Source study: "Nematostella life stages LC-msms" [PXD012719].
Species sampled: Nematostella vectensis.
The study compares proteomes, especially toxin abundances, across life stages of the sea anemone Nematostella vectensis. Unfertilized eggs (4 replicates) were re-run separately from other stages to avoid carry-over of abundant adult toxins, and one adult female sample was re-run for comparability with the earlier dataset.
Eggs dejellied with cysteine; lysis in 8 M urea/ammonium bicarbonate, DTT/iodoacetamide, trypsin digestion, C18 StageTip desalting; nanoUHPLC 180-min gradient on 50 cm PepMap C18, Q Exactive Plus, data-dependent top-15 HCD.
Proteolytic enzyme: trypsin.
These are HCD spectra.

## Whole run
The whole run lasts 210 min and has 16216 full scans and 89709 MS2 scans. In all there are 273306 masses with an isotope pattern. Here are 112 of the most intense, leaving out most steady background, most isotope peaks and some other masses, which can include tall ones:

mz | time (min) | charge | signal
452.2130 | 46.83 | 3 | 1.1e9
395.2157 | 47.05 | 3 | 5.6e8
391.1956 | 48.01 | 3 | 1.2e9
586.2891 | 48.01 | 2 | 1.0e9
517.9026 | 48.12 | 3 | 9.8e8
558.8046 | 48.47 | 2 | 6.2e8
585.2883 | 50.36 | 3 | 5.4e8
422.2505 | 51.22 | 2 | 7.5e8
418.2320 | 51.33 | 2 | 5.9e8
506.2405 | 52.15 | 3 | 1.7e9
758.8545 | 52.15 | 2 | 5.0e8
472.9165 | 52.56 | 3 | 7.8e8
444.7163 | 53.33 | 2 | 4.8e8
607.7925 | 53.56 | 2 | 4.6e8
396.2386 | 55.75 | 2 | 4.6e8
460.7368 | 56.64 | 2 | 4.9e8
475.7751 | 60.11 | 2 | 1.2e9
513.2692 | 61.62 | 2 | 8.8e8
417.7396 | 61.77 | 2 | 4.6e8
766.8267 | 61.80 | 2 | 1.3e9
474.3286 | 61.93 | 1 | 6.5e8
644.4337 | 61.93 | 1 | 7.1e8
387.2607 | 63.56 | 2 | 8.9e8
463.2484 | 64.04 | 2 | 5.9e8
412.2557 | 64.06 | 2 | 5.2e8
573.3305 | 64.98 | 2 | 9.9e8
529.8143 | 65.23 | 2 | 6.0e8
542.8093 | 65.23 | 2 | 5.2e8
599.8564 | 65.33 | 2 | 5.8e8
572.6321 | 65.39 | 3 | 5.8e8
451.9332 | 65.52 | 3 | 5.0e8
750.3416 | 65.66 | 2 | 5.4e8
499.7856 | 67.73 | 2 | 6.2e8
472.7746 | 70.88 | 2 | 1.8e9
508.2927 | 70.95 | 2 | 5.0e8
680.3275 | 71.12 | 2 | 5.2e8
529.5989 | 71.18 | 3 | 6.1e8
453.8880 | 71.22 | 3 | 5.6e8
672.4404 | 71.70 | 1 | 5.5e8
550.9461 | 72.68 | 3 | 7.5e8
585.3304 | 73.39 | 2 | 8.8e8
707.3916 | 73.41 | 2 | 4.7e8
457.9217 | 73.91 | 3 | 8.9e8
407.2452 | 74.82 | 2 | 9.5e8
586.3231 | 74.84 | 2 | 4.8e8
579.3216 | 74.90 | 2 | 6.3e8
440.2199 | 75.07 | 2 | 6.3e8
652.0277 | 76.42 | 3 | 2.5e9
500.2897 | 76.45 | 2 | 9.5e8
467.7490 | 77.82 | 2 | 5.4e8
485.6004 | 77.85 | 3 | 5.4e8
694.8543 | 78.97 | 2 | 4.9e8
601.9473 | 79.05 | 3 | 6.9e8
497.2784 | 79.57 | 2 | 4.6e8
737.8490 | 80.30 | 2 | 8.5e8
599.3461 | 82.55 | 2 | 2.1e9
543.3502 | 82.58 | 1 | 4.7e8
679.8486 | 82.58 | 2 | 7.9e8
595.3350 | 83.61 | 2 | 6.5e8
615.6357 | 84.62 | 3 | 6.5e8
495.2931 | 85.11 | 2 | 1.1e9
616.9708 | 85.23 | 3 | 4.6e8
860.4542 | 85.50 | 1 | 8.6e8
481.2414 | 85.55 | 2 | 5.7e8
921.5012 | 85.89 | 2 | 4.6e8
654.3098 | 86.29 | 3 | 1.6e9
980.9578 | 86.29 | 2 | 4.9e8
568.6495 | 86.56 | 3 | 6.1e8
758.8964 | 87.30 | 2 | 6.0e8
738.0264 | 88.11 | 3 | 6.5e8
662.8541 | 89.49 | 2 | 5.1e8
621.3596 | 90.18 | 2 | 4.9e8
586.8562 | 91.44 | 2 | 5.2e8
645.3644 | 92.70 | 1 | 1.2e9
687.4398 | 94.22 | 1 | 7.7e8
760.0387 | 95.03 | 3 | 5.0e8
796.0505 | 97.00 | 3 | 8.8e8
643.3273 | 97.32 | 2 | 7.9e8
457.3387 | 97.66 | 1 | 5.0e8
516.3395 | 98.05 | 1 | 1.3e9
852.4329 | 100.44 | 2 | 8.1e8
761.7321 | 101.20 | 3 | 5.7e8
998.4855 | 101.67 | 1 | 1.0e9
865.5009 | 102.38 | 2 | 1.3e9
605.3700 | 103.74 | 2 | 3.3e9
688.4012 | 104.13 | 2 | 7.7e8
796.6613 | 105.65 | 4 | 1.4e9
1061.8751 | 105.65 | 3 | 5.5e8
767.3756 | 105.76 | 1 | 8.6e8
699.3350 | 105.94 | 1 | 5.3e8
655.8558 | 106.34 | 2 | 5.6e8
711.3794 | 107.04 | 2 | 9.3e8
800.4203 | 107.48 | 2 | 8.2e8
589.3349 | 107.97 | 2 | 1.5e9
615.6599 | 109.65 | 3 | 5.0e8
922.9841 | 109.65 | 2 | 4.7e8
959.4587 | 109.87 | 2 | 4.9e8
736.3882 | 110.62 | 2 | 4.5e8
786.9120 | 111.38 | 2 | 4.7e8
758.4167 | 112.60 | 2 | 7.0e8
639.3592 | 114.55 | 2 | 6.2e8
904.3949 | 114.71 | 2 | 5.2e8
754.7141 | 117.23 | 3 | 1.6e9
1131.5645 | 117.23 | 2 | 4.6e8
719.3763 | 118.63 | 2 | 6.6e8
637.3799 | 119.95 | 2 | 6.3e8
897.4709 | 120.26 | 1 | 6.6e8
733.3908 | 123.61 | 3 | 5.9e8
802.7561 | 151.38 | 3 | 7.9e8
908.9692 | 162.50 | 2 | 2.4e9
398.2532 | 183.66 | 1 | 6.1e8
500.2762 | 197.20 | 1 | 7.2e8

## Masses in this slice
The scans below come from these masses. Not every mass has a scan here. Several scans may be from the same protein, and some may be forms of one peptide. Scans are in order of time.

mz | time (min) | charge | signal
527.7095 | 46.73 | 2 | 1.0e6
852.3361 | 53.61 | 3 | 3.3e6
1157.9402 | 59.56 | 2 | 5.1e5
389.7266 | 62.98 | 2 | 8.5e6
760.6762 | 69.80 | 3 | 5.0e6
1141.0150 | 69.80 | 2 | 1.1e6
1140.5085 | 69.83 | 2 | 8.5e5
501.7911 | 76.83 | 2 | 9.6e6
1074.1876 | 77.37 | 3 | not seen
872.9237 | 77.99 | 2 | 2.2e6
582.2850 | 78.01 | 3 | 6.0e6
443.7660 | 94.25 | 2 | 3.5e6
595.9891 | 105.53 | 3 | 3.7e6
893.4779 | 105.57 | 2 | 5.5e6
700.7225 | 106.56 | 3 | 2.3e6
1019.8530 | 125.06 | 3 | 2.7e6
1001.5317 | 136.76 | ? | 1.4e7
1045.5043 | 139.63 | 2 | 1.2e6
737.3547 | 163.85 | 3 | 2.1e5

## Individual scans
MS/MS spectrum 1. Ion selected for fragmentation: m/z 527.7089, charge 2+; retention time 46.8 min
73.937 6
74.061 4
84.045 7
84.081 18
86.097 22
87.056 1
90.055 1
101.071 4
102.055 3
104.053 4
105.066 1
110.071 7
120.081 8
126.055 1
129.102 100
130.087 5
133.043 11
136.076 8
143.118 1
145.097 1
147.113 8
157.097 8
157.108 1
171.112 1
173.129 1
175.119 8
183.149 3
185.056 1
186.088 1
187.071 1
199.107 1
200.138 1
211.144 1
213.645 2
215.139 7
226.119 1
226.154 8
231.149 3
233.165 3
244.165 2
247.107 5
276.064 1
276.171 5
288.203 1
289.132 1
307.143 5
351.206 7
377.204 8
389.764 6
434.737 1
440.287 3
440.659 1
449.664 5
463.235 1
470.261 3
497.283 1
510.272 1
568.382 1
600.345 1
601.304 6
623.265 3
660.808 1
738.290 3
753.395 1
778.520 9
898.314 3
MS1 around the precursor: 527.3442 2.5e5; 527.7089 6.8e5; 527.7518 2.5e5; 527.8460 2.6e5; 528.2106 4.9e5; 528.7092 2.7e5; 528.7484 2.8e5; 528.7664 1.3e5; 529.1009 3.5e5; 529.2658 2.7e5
Labelled peaks: 147.113 y1, 307.143 y2, 463.235 y4, 623.265 y5, 738.290 y6, 898.314 y7, 449.664 y7++, 157.097 b2, 130.087 y1-NH3, 440.659 y7-H2O++, 129.102 a2, 289.132 a3, 84.081 Imm-K-NH3, 133.043 Imm-C(cam)
Putative peptide: GVC(cam)DC(cam)GVC(cam)K
Confidence in the match: very strong

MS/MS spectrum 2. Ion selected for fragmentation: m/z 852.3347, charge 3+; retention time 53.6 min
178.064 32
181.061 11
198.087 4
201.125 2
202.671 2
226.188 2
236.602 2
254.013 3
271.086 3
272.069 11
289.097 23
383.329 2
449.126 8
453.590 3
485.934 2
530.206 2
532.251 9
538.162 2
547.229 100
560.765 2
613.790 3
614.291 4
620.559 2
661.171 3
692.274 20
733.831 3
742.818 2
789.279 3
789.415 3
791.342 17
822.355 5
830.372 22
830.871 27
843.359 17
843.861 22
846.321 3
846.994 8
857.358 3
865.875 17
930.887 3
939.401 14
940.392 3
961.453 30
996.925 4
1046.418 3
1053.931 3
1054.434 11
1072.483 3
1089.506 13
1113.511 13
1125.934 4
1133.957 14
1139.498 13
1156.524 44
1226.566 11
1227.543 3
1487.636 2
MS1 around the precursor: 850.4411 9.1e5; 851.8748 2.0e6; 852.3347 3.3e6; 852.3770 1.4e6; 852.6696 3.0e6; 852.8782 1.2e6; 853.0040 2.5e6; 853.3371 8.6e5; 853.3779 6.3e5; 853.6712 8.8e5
Labelled peaks: 532.251 y5, 692.274 y6, 791.342 y7, 961.453 y9, 1089.506 y10, 1226.566 y11, 613.790 y11++, 822.355 y14++, 865.875 y15++, 939.401 y16++, 996.925 y17++, 1053.931 y18++, 1133.957 y19++, 289.097 b2, 449.126 b3, 1072.483 y10-NH3, 733.831 y13-NH3++, 857.358 y15-NH3++, 930.887 y16-NH3++, 271.086 b2-H2O, 272.069 b2-NH3, 661.171 b5-NH3, 789.279 b12-NH3++, 846.321 p-H2O+++, 614.291 y11++ iso1
Putative peptide: C(cam)QC(cam)NDFSC(cam)QEHQGLVC(cam)GGNER
Confidence in the match: very strong

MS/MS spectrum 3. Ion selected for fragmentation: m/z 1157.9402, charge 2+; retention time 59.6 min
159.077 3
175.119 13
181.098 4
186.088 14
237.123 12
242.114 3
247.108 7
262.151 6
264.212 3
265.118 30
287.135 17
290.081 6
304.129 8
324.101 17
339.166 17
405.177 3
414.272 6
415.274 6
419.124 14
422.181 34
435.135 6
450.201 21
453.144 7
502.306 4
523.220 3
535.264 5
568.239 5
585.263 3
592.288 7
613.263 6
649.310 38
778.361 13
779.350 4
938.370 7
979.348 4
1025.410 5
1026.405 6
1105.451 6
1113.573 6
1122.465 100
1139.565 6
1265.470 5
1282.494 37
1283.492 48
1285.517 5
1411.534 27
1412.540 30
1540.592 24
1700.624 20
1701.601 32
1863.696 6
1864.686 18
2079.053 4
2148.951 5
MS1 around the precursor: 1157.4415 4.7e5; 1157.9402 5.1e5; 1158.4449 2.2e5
Labelled peaks: 175.119 y1, 262.151 y2, 422.181 y3, 535.264 y4, 592.288 y5, 649.310 y6, 778.361 y7, 938.370 y8, 1025.410 y9, 1122.465 y10, 1282.494 y11, 1411.534 y12, 1540.592 y13, 1700.624 y14, 1863.696 y15, 265.118 b2, 450.201 b4, 613.263 b5, 1105.451 y10-NH3, 1265.470 y11-NH3, 247.108 b2-H2O, 304.129 b3-H2O, 237.123 a2, 585.263 a5, 159.077 int TG, 186.088 int GQ, 287.135 int TGQ, 290.081 int C(cam)E, 324.101 int YC(cam), 419.124 int C(cam)EE, 435.135 int YC(cam)E-H2O, 453.144 int YC(cam)E, 1026.405 y9 iso1, 1283.492 y11 iso1, 1412.540 y12 iso1, 1864.686 y15 iso1
Putative peptide: YTGQYC(cam)EEC(cam)PSC(cam)EGGIC(cam)SR selected as M+2
Confidence in the match: very strong

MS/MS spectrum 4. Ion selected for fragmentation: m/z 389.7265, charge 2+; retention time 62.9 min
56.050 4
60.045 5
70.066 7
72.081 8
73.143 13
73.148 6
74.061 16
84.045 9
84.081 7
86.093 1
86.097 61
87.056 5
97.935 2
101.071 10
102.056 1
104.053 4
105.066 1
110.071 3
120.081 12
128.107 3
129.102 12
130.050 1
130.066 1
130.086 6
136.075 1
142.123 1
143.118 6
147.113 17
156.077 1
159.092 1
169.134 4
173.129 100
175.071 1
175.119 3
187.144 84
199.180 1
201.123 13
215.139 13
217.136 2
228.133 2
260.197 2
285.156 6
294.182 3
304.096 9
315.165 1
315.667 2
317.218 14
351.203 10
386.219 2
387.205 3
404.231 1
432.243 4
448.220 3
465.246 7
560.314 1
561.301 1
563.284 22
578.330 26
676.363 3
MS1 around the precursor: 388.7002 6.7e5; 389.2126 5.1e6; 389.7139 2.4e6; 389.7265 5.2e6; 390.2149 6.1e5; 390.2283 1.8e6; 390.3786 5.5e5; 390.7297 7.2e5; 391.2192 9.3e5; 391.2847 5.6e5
Labelled peaks: no assignments
Putative peptide: unassigned

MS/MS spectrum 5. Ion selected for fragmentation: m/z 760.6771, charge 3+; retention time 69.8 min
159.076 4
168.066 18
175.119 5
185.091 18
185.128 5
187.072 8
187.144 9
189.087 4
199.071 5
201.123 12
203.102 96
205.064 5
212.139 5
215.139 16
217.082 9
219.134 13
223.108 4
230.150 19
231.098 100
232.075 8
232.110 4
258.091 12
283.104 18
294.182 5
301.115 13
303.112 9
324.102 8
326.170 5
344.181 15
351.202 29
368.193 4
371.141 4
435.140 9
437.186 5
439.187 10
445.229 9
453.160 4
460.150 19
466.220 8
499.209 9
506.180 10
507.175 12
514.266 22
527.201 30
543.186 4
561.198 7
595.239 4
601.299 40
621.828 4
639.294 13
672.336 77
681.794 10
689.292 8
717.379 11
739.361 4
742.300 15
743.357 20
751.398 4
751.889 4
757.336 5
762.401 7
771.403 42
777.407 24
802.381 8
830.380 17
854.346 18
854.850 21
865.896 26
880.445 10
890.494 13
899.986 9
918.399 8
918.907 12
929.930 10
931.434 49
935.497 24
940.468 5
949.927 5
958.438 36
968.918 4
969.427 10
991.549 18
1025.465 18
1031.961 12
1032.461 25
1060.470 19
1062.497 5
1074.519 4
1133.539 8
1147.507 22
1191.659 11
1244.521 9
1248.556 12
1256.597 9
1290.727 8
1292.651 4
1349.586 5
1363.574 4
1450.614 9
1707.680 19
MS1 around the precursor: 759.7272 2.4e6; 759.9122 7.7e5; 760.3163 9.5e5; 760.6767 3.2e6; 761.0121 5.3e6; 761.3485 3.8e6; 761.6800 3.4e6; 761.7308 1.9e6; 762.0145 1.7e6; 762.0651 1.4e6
Labelled peaks: 294.182 y2, 351.202 y3, 514.266 y4, 601.299 y5, 672.336 y6, 771.403 y7, 931.434 y8, 466.220 y8++, 1060.470 y9, 1147.507 y10, 1248.556 y11, 1363.574 y12, 1450.614 y13, 854.346 y15++, 918.399 y16++, 968.918 y17++, 1025.465 y18++, 231.098 b2, 344.181 b3, 445.229 b4, 1032.461 b9, 1349.586 b12, 326.170 b3-H2O, 203.102 a2, 159.076 int AS, 187.144 int LT-CO, 189.087 int TS, 199.071 int DT-H2O, 212.139 int TK-H2O, 215.139 int LT, 217.082 int DT, 230.150 int TK, 258.091 int PC(cam), 460.150 int PC(cam)SD, 561.198 int PC(cam)SDT, 854.850 y15++ iso1, 918.907 y16++ iso1
Putative peptide: TELTKPC(cam)SDTSEC(cam)VASYGFK
Confidence in the match: very strong

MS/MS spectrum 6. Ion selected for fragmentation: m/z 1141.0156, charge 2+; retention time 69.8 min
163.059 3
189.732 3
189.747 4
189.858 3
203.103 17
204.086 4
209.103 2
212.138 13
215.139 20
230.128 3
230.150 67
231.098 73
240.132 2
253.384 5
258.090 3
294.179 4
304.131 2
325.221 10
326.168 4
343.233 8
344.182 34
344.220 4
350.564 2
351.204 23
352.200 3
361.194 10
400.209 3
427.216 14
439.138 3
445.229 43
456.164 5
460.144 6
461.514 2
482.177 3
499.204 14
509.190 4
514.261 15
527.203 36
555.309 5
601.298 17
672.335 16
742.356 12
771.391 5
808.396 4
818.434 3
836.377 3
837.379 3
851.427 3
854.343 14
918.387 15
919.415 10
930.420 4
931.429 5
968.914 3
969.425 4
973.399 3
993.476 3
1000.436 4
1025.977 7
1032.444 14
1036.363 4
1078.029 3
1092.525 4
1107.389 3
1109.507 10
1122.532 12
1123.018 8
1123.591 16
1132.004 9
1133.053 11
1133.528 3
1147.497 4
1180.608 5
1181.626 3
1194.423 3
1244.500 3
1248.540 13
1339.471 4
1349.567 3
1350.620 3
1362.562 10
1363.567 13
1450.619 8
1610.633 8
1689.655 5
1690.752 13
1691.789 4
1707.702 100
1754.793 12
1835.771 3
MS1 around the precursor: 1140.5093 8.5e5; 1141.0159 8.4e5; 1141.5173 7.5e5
Labelled peaks: 294.179 y2, 351.204 y3, 514.261 y4, 601.298 y5, 672.335 y6, 771.391 y7, 931.429 y8, 1147.497 y10, 1248.540 y11, 1363.567 y12, 1450.619 y13, 1610.633 y14, 1707.702 y15, 854.343 y15++, 1835.771 y16, 918.387 y16++, 968.914 y17++, 231.098 b2, 344.182 b3, 445.229 b4, 1032.444 b9, 1133.528 b10, 1349.567 b12, 1689.655 y15-H2O, 326.168 b3-H2O, 427.216 b4-H2O, 555.309 b5-H2O, 203.103 a2, 1132.004 p-NH3++, 212.138 int TK-H2O, 215.139 int LT, 230.150 int TK, 258.090 int PC(cam), 325.221 int LTK-H2O, 343.233 int LTK, 460.144 int PC(cam)SD
Putative peptide: TELTKPC(cam)SDTSEC(cam)VASYGFK selected as M+1
Confidence in the match: very strong

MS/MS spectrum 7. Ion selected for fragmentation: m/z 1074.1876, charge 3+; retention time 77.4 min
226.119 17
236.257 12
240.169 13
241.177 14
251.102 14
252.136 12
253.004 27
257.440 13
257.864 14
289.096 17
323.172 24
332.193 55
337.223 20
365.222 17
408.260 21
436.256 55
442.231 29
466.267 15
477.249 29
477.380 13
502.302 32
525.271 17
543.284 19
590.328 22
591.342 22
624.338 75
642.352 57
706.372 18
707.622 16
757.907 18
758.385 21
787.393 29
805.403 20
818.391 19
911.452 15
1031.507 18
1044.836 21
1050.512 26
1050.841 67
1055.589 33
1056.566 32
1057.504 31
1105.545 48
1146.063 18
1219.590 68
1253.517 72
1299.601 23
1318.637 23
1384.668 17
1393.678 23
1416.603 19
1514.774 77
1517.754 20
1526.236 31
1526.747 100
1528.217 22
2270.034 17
Labelled peaks: 332.193 y3, 502.302 y5, 1105.545 y11, 1219.590 y12, 1318.637 y13, 1514.774 y15, 1299.601 y25++, 1526.236 y30++, 323.172 b4, 436.256 b5, 1528.217 b31-H2O++, 408.260 a5, 252.136 int PPG, 365.222 int PPGI, 1526.747 y30++ iso1
Putative peptide: APPGISVSYSGTC(cam)KDGQPVVNGEC(cam)TGVGIGQK selected as M+1
Confidence in the match: strong

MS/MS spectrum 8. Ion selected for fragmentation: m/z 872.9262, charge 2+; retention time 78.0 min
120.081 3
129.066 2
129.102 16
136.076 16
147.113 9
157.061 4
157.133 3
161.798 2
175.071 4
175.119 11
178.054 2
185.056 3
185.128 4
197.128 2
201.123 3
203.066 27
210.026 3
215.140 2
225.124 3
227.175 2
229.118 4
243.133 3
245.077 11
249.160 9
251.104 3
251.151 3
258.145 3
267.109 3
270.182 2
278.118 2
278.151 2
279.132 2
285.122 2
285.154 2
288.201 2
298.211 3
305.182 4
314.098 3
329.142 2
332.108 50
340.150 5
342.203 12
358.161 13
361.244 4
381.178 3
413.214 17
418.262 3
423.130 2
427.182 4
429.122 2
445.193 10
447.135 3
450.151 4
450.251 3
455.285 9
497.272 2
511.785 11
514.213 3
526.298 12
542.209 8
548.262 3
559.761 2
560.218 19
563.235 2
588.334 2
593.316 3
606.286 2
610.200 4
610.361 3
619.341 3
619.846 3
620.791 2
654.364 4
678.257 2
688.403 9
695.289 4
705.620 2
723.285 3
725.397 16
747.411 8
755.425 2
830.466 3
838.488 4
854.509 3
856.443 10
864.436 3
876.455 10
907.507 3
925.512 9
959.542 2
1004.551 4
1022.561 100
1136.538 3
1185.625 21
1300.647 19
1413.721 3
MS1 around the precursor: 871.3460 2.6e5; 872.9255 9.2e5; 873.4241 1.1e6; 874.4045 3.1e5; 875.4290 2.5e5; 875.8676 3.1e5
Labelled peaks: 147.113 y1, 413.214 y3, 526.298 y4, 654.364 y5, 725.397 y6, 838.488 y7, 925.512 y8, 1022.561 y9, 511.785 y9++, 1185.625 y10, 593.316 y10++, 1300.647 y11, 1413.721 y12, 203.066 b2, 332.108 b3, 445.193 b4, 560.218 b5, 723.285 b6, 129.102 y1-H2O, 258.145 y2-H2O, 907.507 y8-H2O, 1004.551 y9-H2O, 185.056 b2-H2O, 314.098 b3-H2O, 427.182 b4-H2O, 542.209 b5-H2O, 175.071 a2, 695.289 a6, 157.133 int IA-CO, 185.128 int IA, 201.123 int SI, 215.140 int EL-CO, 225.124 int EL-H2O, 229.118 int LD, 243.133 int EL, 245.077 int DE, 251.151 int LH, 267.109 int HE, 340.150 int DEL-H2O, 358.161 int DEL, 497.272 int PSIAQ, 136.076 Imm-Y
Putative peptide: SDELDYPSIAQLHEK
Confidence in the match: very strong

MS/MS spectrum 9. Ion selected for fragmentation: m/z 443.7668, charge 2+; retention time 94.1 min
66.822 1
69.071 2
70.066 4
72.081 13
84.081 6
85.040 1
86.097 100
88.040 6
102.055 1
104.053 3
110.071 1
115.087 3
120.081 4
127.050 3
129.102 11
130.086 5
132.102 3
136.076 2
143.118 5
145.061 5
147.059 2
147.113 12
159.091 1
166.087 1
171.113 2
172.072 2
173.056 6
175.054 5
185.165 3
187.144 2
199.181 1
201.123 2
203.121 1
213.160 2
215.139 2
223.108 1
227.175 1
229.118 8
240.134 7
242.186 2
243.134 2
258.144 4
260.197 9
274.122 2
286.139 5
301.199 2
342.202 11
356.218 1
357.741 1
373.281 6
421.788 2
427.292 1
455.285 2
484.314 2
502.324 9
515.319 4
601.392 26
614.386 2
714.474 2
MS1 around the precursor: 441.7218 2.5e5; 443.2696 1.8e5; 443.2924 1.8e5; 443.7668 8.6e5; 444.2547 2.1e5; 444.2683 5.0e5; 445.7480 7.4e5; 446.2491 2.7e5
Labelled peaks: 147.113 y1, 260.197 y2, 373.281 y3, 502.324 y4, 601.392 y5, 301.199 y5++, 714.474 y6, 357.741 y6++, 173.056 b2, 286.139 b3, 129.102 y1-H2O, 130.086 y1-NH3, 242.186 y2-H2O, 484.314 y4-H2O, 88.040 a1, 145.061 a2, 258.144 a3, 143.118 int GI-CO, 171.113 int GI, 185.165 int IV-CO, 199.181 int LL-CO, 201.123 int VE-CO, 213.160 int IV, 215.139 int EL-CO, 227.175 int LL, 229.118 int VE, 243.134 int EL, 342.202 int IVE, 356.218 int ELL, 455.285 int IVEL, 72.081 Imm-V, 84.081 Imm-K-NH3, 86.097 Imm-L/I, 102.055 Imm-E
Putative peptide: DGIVELLK
Confidence in the match: very strong

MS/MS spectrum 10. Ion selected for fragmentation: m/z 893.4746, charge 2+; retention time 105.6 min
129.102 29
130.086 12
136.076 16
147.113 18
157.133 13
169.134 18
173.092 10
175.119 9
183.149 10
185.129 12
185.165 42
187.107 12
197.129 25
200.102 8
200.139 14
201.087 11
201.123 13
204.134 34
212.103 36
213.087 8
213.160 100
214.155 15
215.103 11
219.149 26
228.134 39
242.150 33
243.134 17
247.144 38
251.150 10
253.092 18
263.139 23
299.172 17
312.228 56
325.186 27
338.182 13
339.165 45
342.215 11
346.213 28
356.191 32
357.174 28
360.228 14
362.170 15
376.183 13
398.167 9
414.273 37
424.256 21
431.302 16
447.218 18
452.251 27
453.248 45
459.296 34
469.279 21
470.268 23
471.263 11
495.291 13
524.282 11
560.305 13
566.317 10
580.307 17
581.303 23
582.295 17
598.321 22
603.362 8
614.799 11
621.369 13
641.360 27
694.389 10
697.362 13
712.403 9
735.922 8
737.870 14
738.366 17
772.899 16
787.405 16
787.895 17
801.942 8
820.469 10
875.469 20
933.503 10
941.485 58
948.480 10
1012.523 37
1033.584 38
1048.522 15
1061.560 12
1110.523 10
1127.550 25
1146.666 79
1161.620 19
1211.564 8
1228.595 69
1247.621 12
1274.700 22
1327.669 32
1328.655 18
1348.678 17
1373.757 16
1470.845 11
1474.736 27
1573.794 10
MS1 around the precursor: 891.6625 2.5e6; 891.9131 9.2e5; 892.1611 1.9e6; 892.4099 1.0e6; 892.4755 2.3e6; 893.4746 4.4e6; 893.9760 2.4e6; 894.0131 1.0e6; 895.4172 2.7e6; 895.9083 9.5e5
Labelled peaks: 147.113 y1, 204.134 y2, 376.183 y4, 447.218 y5, 560.305 y6, 697.362 y7, 941.485 y9, 1012.523 y10, 1127.550 y11, 1228.595 y12, 614.799 y12++, 1327.669 y13, 1474.736 y14, 737.870 y14++, 1573.794 y15, 787.405 y15++, 213.160 b2, 312.228 b3, 459.296 b4, 129.102 y1-H2O, 130.086 y1-NH3, 187.107 y2-NH3, 1110.523 y11-NH3, 1211.564 y12-NH3, 185.165 a2, 431.302 a4, 242.150 int LAG, 346.213 int VVF, 357.174 int LAGD, 738.366 y14++ iso1
Putative peptide: LVVFVTDAPFHLAGDGK
Confidence in the match: strong

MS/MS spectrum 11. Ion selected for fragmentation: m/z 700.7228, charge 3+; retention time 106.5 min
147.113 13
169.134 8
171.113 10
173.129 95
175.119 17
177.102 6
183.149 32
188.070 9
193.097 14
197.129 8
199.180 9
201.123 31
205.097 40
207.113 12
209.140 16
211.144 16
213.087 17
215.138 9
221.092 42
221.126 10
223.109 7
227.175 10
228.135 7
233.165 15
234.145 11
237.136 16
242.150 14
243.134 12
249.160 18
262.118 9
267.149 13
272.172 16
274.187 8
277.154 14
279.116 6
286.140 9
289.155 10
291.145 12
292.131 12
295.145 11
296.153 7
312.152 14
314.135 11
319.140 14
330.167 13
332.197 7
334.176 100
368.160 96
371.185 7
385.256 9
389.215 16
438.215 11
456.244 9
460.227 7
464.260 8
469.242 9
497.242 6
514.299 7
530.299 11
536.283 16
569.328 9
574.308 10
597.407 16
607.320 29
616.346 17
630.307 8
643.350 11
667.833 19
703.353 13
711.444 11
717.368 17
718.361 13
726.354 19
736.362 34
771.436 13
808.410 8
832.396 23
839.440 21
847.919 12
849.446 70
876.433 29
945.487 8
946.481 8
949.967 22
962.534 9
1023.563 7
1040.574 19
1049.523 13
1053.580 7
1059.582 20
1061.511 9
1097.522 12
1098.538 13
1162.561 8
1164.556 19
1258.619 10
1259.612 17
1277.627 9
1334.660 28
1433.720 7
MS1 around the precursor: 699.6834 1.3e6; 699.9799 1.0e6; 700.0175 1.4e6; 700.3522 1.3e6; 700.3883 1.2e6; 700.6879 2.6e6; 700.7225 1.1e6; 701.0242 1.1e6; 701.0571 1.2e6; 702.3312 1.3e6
Labelled peaks: 147.113 y1, 332.197 y3, 389.215 y4, 536.283 y5, 607.320 y6, 736.362 y7, 849.446 y8, 962.534 y9, 1059.582 y10, 530.299 y10++, 711.444 b6, 1040.574 b9, 201.123 y2-NH3, 718.361 y7-H2O, 211.144 b2-NH3
Putative peptide: VKEQLLQSNPILEAFGNAK selected as M+1
Confidence in the match: very strong

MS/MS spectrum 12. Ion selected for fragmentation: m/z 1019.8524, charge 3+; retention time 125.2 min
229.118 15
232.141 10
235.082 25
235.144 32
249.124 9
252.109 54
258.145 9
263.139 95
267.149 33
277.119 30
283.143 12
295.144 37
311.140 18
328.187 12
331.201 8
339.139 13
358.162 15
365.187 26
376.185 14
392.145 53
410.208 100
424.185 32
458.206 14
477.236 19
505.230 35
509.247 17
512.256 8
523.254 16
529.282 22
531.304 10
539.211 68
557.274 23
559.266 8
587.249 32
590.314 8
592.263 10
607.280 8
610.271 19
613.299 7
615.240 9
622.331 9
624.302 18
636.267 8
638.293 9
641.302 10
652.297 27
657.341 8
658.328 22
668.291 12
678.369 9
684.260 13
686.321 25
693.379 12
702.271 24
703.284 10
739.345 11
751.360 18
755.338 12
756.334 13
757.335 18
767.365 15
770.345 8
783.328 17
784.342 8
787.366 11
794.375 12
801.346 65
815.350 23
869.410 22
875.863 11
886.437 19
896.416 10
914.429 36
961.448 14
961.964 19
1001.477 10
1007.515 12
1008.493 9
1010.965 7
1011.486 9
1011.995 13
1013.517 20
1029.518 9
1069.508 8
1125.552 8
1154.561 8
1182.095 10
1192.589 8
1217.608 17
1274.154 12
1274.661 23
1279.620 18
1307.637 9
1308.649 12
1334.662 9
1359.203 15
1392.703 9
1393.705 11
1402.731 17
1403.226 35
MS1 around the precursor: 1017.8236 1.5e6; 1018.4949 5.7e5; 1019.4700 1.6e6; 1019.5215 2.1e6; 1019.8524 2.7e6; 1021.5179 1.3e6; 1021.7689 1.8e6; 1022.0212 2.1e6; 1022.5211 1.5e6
Labelled peaks: 1011.486 y17++, 1125.552 y19++, 1182.095 y20++, 1217.608 y21++, 1274.154 y22++, 1359.203 y24++, 1402.731 y25++, 252.109 b2, 339.139 b3, 509.247 b5, 622.331 b6, 693.379 b7, 258.145 y2-H2O, 1393.705 y25-H2O++, 235.082 b2-NH3, 1013.517 p-NH3+++, 1011.995 y17++ iso1, 1274.661 y22++ iso1, 1403.226 y25++ iso1
Putative peptide: NHSGILALLDEEC(cam)LRPGEVSDLTFLEK selected as M+2
Confidence in the match: strong

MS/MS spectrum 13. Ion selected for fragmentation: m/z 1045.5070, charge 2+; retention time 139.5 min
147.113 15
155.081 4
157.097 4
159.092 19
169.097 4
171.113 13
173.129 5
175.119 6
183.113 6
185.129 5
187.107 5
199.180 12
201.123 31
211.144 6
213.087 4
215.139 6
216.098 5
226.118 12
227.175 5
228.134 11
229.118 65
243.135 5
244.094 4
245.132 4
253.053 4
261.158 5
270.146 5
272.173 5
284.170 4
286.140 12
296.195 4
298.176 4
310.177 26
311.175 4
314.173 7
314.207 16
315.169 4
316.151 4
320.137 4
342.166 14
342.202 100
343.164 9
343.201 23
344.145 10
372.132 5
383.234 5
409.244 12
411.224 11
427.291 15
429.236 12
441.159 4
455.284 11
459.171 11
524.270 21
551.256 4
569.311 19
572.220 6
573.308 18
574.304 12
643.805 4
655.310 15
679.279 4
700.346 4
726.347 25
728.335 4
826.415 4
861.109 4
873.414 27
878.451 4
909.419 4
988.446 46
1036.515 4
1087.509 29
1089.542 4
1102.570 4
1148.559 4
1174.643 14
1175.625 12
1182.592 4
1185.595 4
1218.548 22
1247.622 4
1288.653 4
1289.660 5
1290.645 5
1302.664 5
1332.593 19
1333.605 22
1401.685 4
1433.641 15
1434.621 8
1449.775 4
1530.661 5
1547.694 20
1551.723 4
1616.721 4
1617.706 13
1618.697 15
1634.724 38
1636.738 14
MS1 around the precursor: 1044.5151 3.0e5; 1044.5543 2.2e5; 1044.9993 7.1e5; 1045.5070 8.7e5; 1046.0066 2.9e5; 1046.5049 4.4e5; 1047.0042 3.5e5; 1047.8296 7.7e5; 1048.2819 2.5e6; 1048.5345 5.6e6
Labelled peaks: no assignments
Putative peptide: no reliable match

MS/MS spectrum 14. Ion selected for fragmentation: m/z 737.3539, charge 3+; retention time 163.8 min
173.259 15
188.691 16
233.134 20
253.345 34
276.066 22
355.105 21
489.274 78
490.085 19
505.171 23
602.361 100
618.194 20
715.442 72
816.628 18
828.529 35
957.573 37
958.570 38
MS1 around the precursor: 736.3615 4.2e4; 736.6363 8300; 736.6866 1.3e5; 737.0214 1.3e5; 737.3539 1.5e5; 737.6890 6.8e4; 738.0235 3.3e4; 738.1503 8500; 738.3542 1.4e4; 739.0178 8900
Labelled peaks: 489.274 y4, 602.361 y5, 715.442 y6, 828.529 y7, 957.573 y8, 505.171 b4, 618.194 b5-H2O, 276.066 int C(cam)D, 958.570 y8 iso1
Putative peptide: NTC(cam)EMLQC(cam)DVELLLNSLR selected as M+2
Confidence in the match: strong

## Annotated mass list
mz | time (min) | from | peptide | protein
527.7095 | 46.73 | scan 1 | GVC(cam)DC(cam)GVC(cam)K | Integrin beta (A7RRW0)
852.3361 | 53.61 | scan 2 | C(cam)QC(cam)NDFSC(cam)QEHQGLVC(cam)GGNER | Integrin beta (A7RRW0)
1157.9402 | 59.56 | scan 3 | YTGQYC(cam)EEC(cam)PSC(cam)EGGIC(cam)SR selected as M+2 | Integrin beta (A7RRW0)
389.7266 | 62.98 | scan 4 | unassigned | -
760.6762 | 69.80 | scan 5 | TELTKPC(cam)SDTSEC(cam)VASYGFK | Integrin beta (A7RRW0)
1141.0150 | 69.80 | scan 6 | TELTKPC(cam)SDTSEC(cam)VASYGFK selected as M+1 | Integrin beta (A7RRW0)
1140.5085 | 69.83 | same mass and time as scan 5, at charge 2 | TELTKPC(cam)SDTSEC(cam)VASYGFK | Integrin beta (A7RRW0)
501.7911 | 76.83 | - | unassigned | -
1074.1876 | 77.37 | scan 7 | APPGISVSYSGTC(cam)KDGQPVVNGEC(cam)TGVGIGQK selected as M+1 | Integrin beta (A7RRW0)
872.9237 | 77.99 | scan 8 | SDELDYPSIAQLHEK | Integrin beta (A7RRW0)
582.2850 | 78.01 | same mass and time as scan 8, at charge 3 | SDELDYPSIAQLHEK | Integrin beta (A7RRW0)
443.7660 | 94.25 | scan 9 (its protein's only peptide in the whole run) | DGIVELLK | Uncharacterized protein (A7RGF6) (rests on one peptide)
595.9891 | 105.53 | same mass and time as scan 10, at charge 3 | LVVFVTDAPFHLAGDGK | Integrin beta (A7RRW0)
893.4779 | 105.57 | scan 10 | LVVFVTDAPFHLAGDGK | Integrin beta (A7RRW0)
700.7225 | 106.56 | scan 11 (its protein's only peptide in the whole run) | VKEQLLQSNPILEAFGNAK selected as M+1 | Uncharacterized protein (A7RGF6) (rests on one peptide)
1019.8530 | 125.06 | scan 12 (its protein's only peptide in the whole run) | NHSGILALLDEEC(cam)LRPGEVSDLTFLEK selected as M+2 | Uncharacterized protein (A7RGF6) (rests on one peptide)
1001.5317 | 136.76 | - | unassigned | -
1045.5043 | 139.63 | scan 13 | unassigned | -
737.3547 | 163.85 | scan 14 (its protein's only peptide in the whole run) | NTC(cam)EMLQC(cam)DVELLLNSLR selected as M+2 | Uncharacterized protein (A7RGF6) (rests on one peptide)

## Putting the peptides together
- Scans 1, 2, 3, 5, 6, 7, 8 and 10: 7 peptides of Integrin beta (NEMVEDRAFT_v1g91193, A7RRW0). These scans cover residues 149-168, 224-240, 263-277, 342-373, 505-534 and 584-602 of its 757 residues.
- Scans 9, 11, 12 and 14: 4 peptides of Uncharacterized protein (NEMVEDRAFT_v1g177548, A7RGF6). These scans cover residues 144-162, 315-332, 459-485 and 667-674 of its 1080 residues.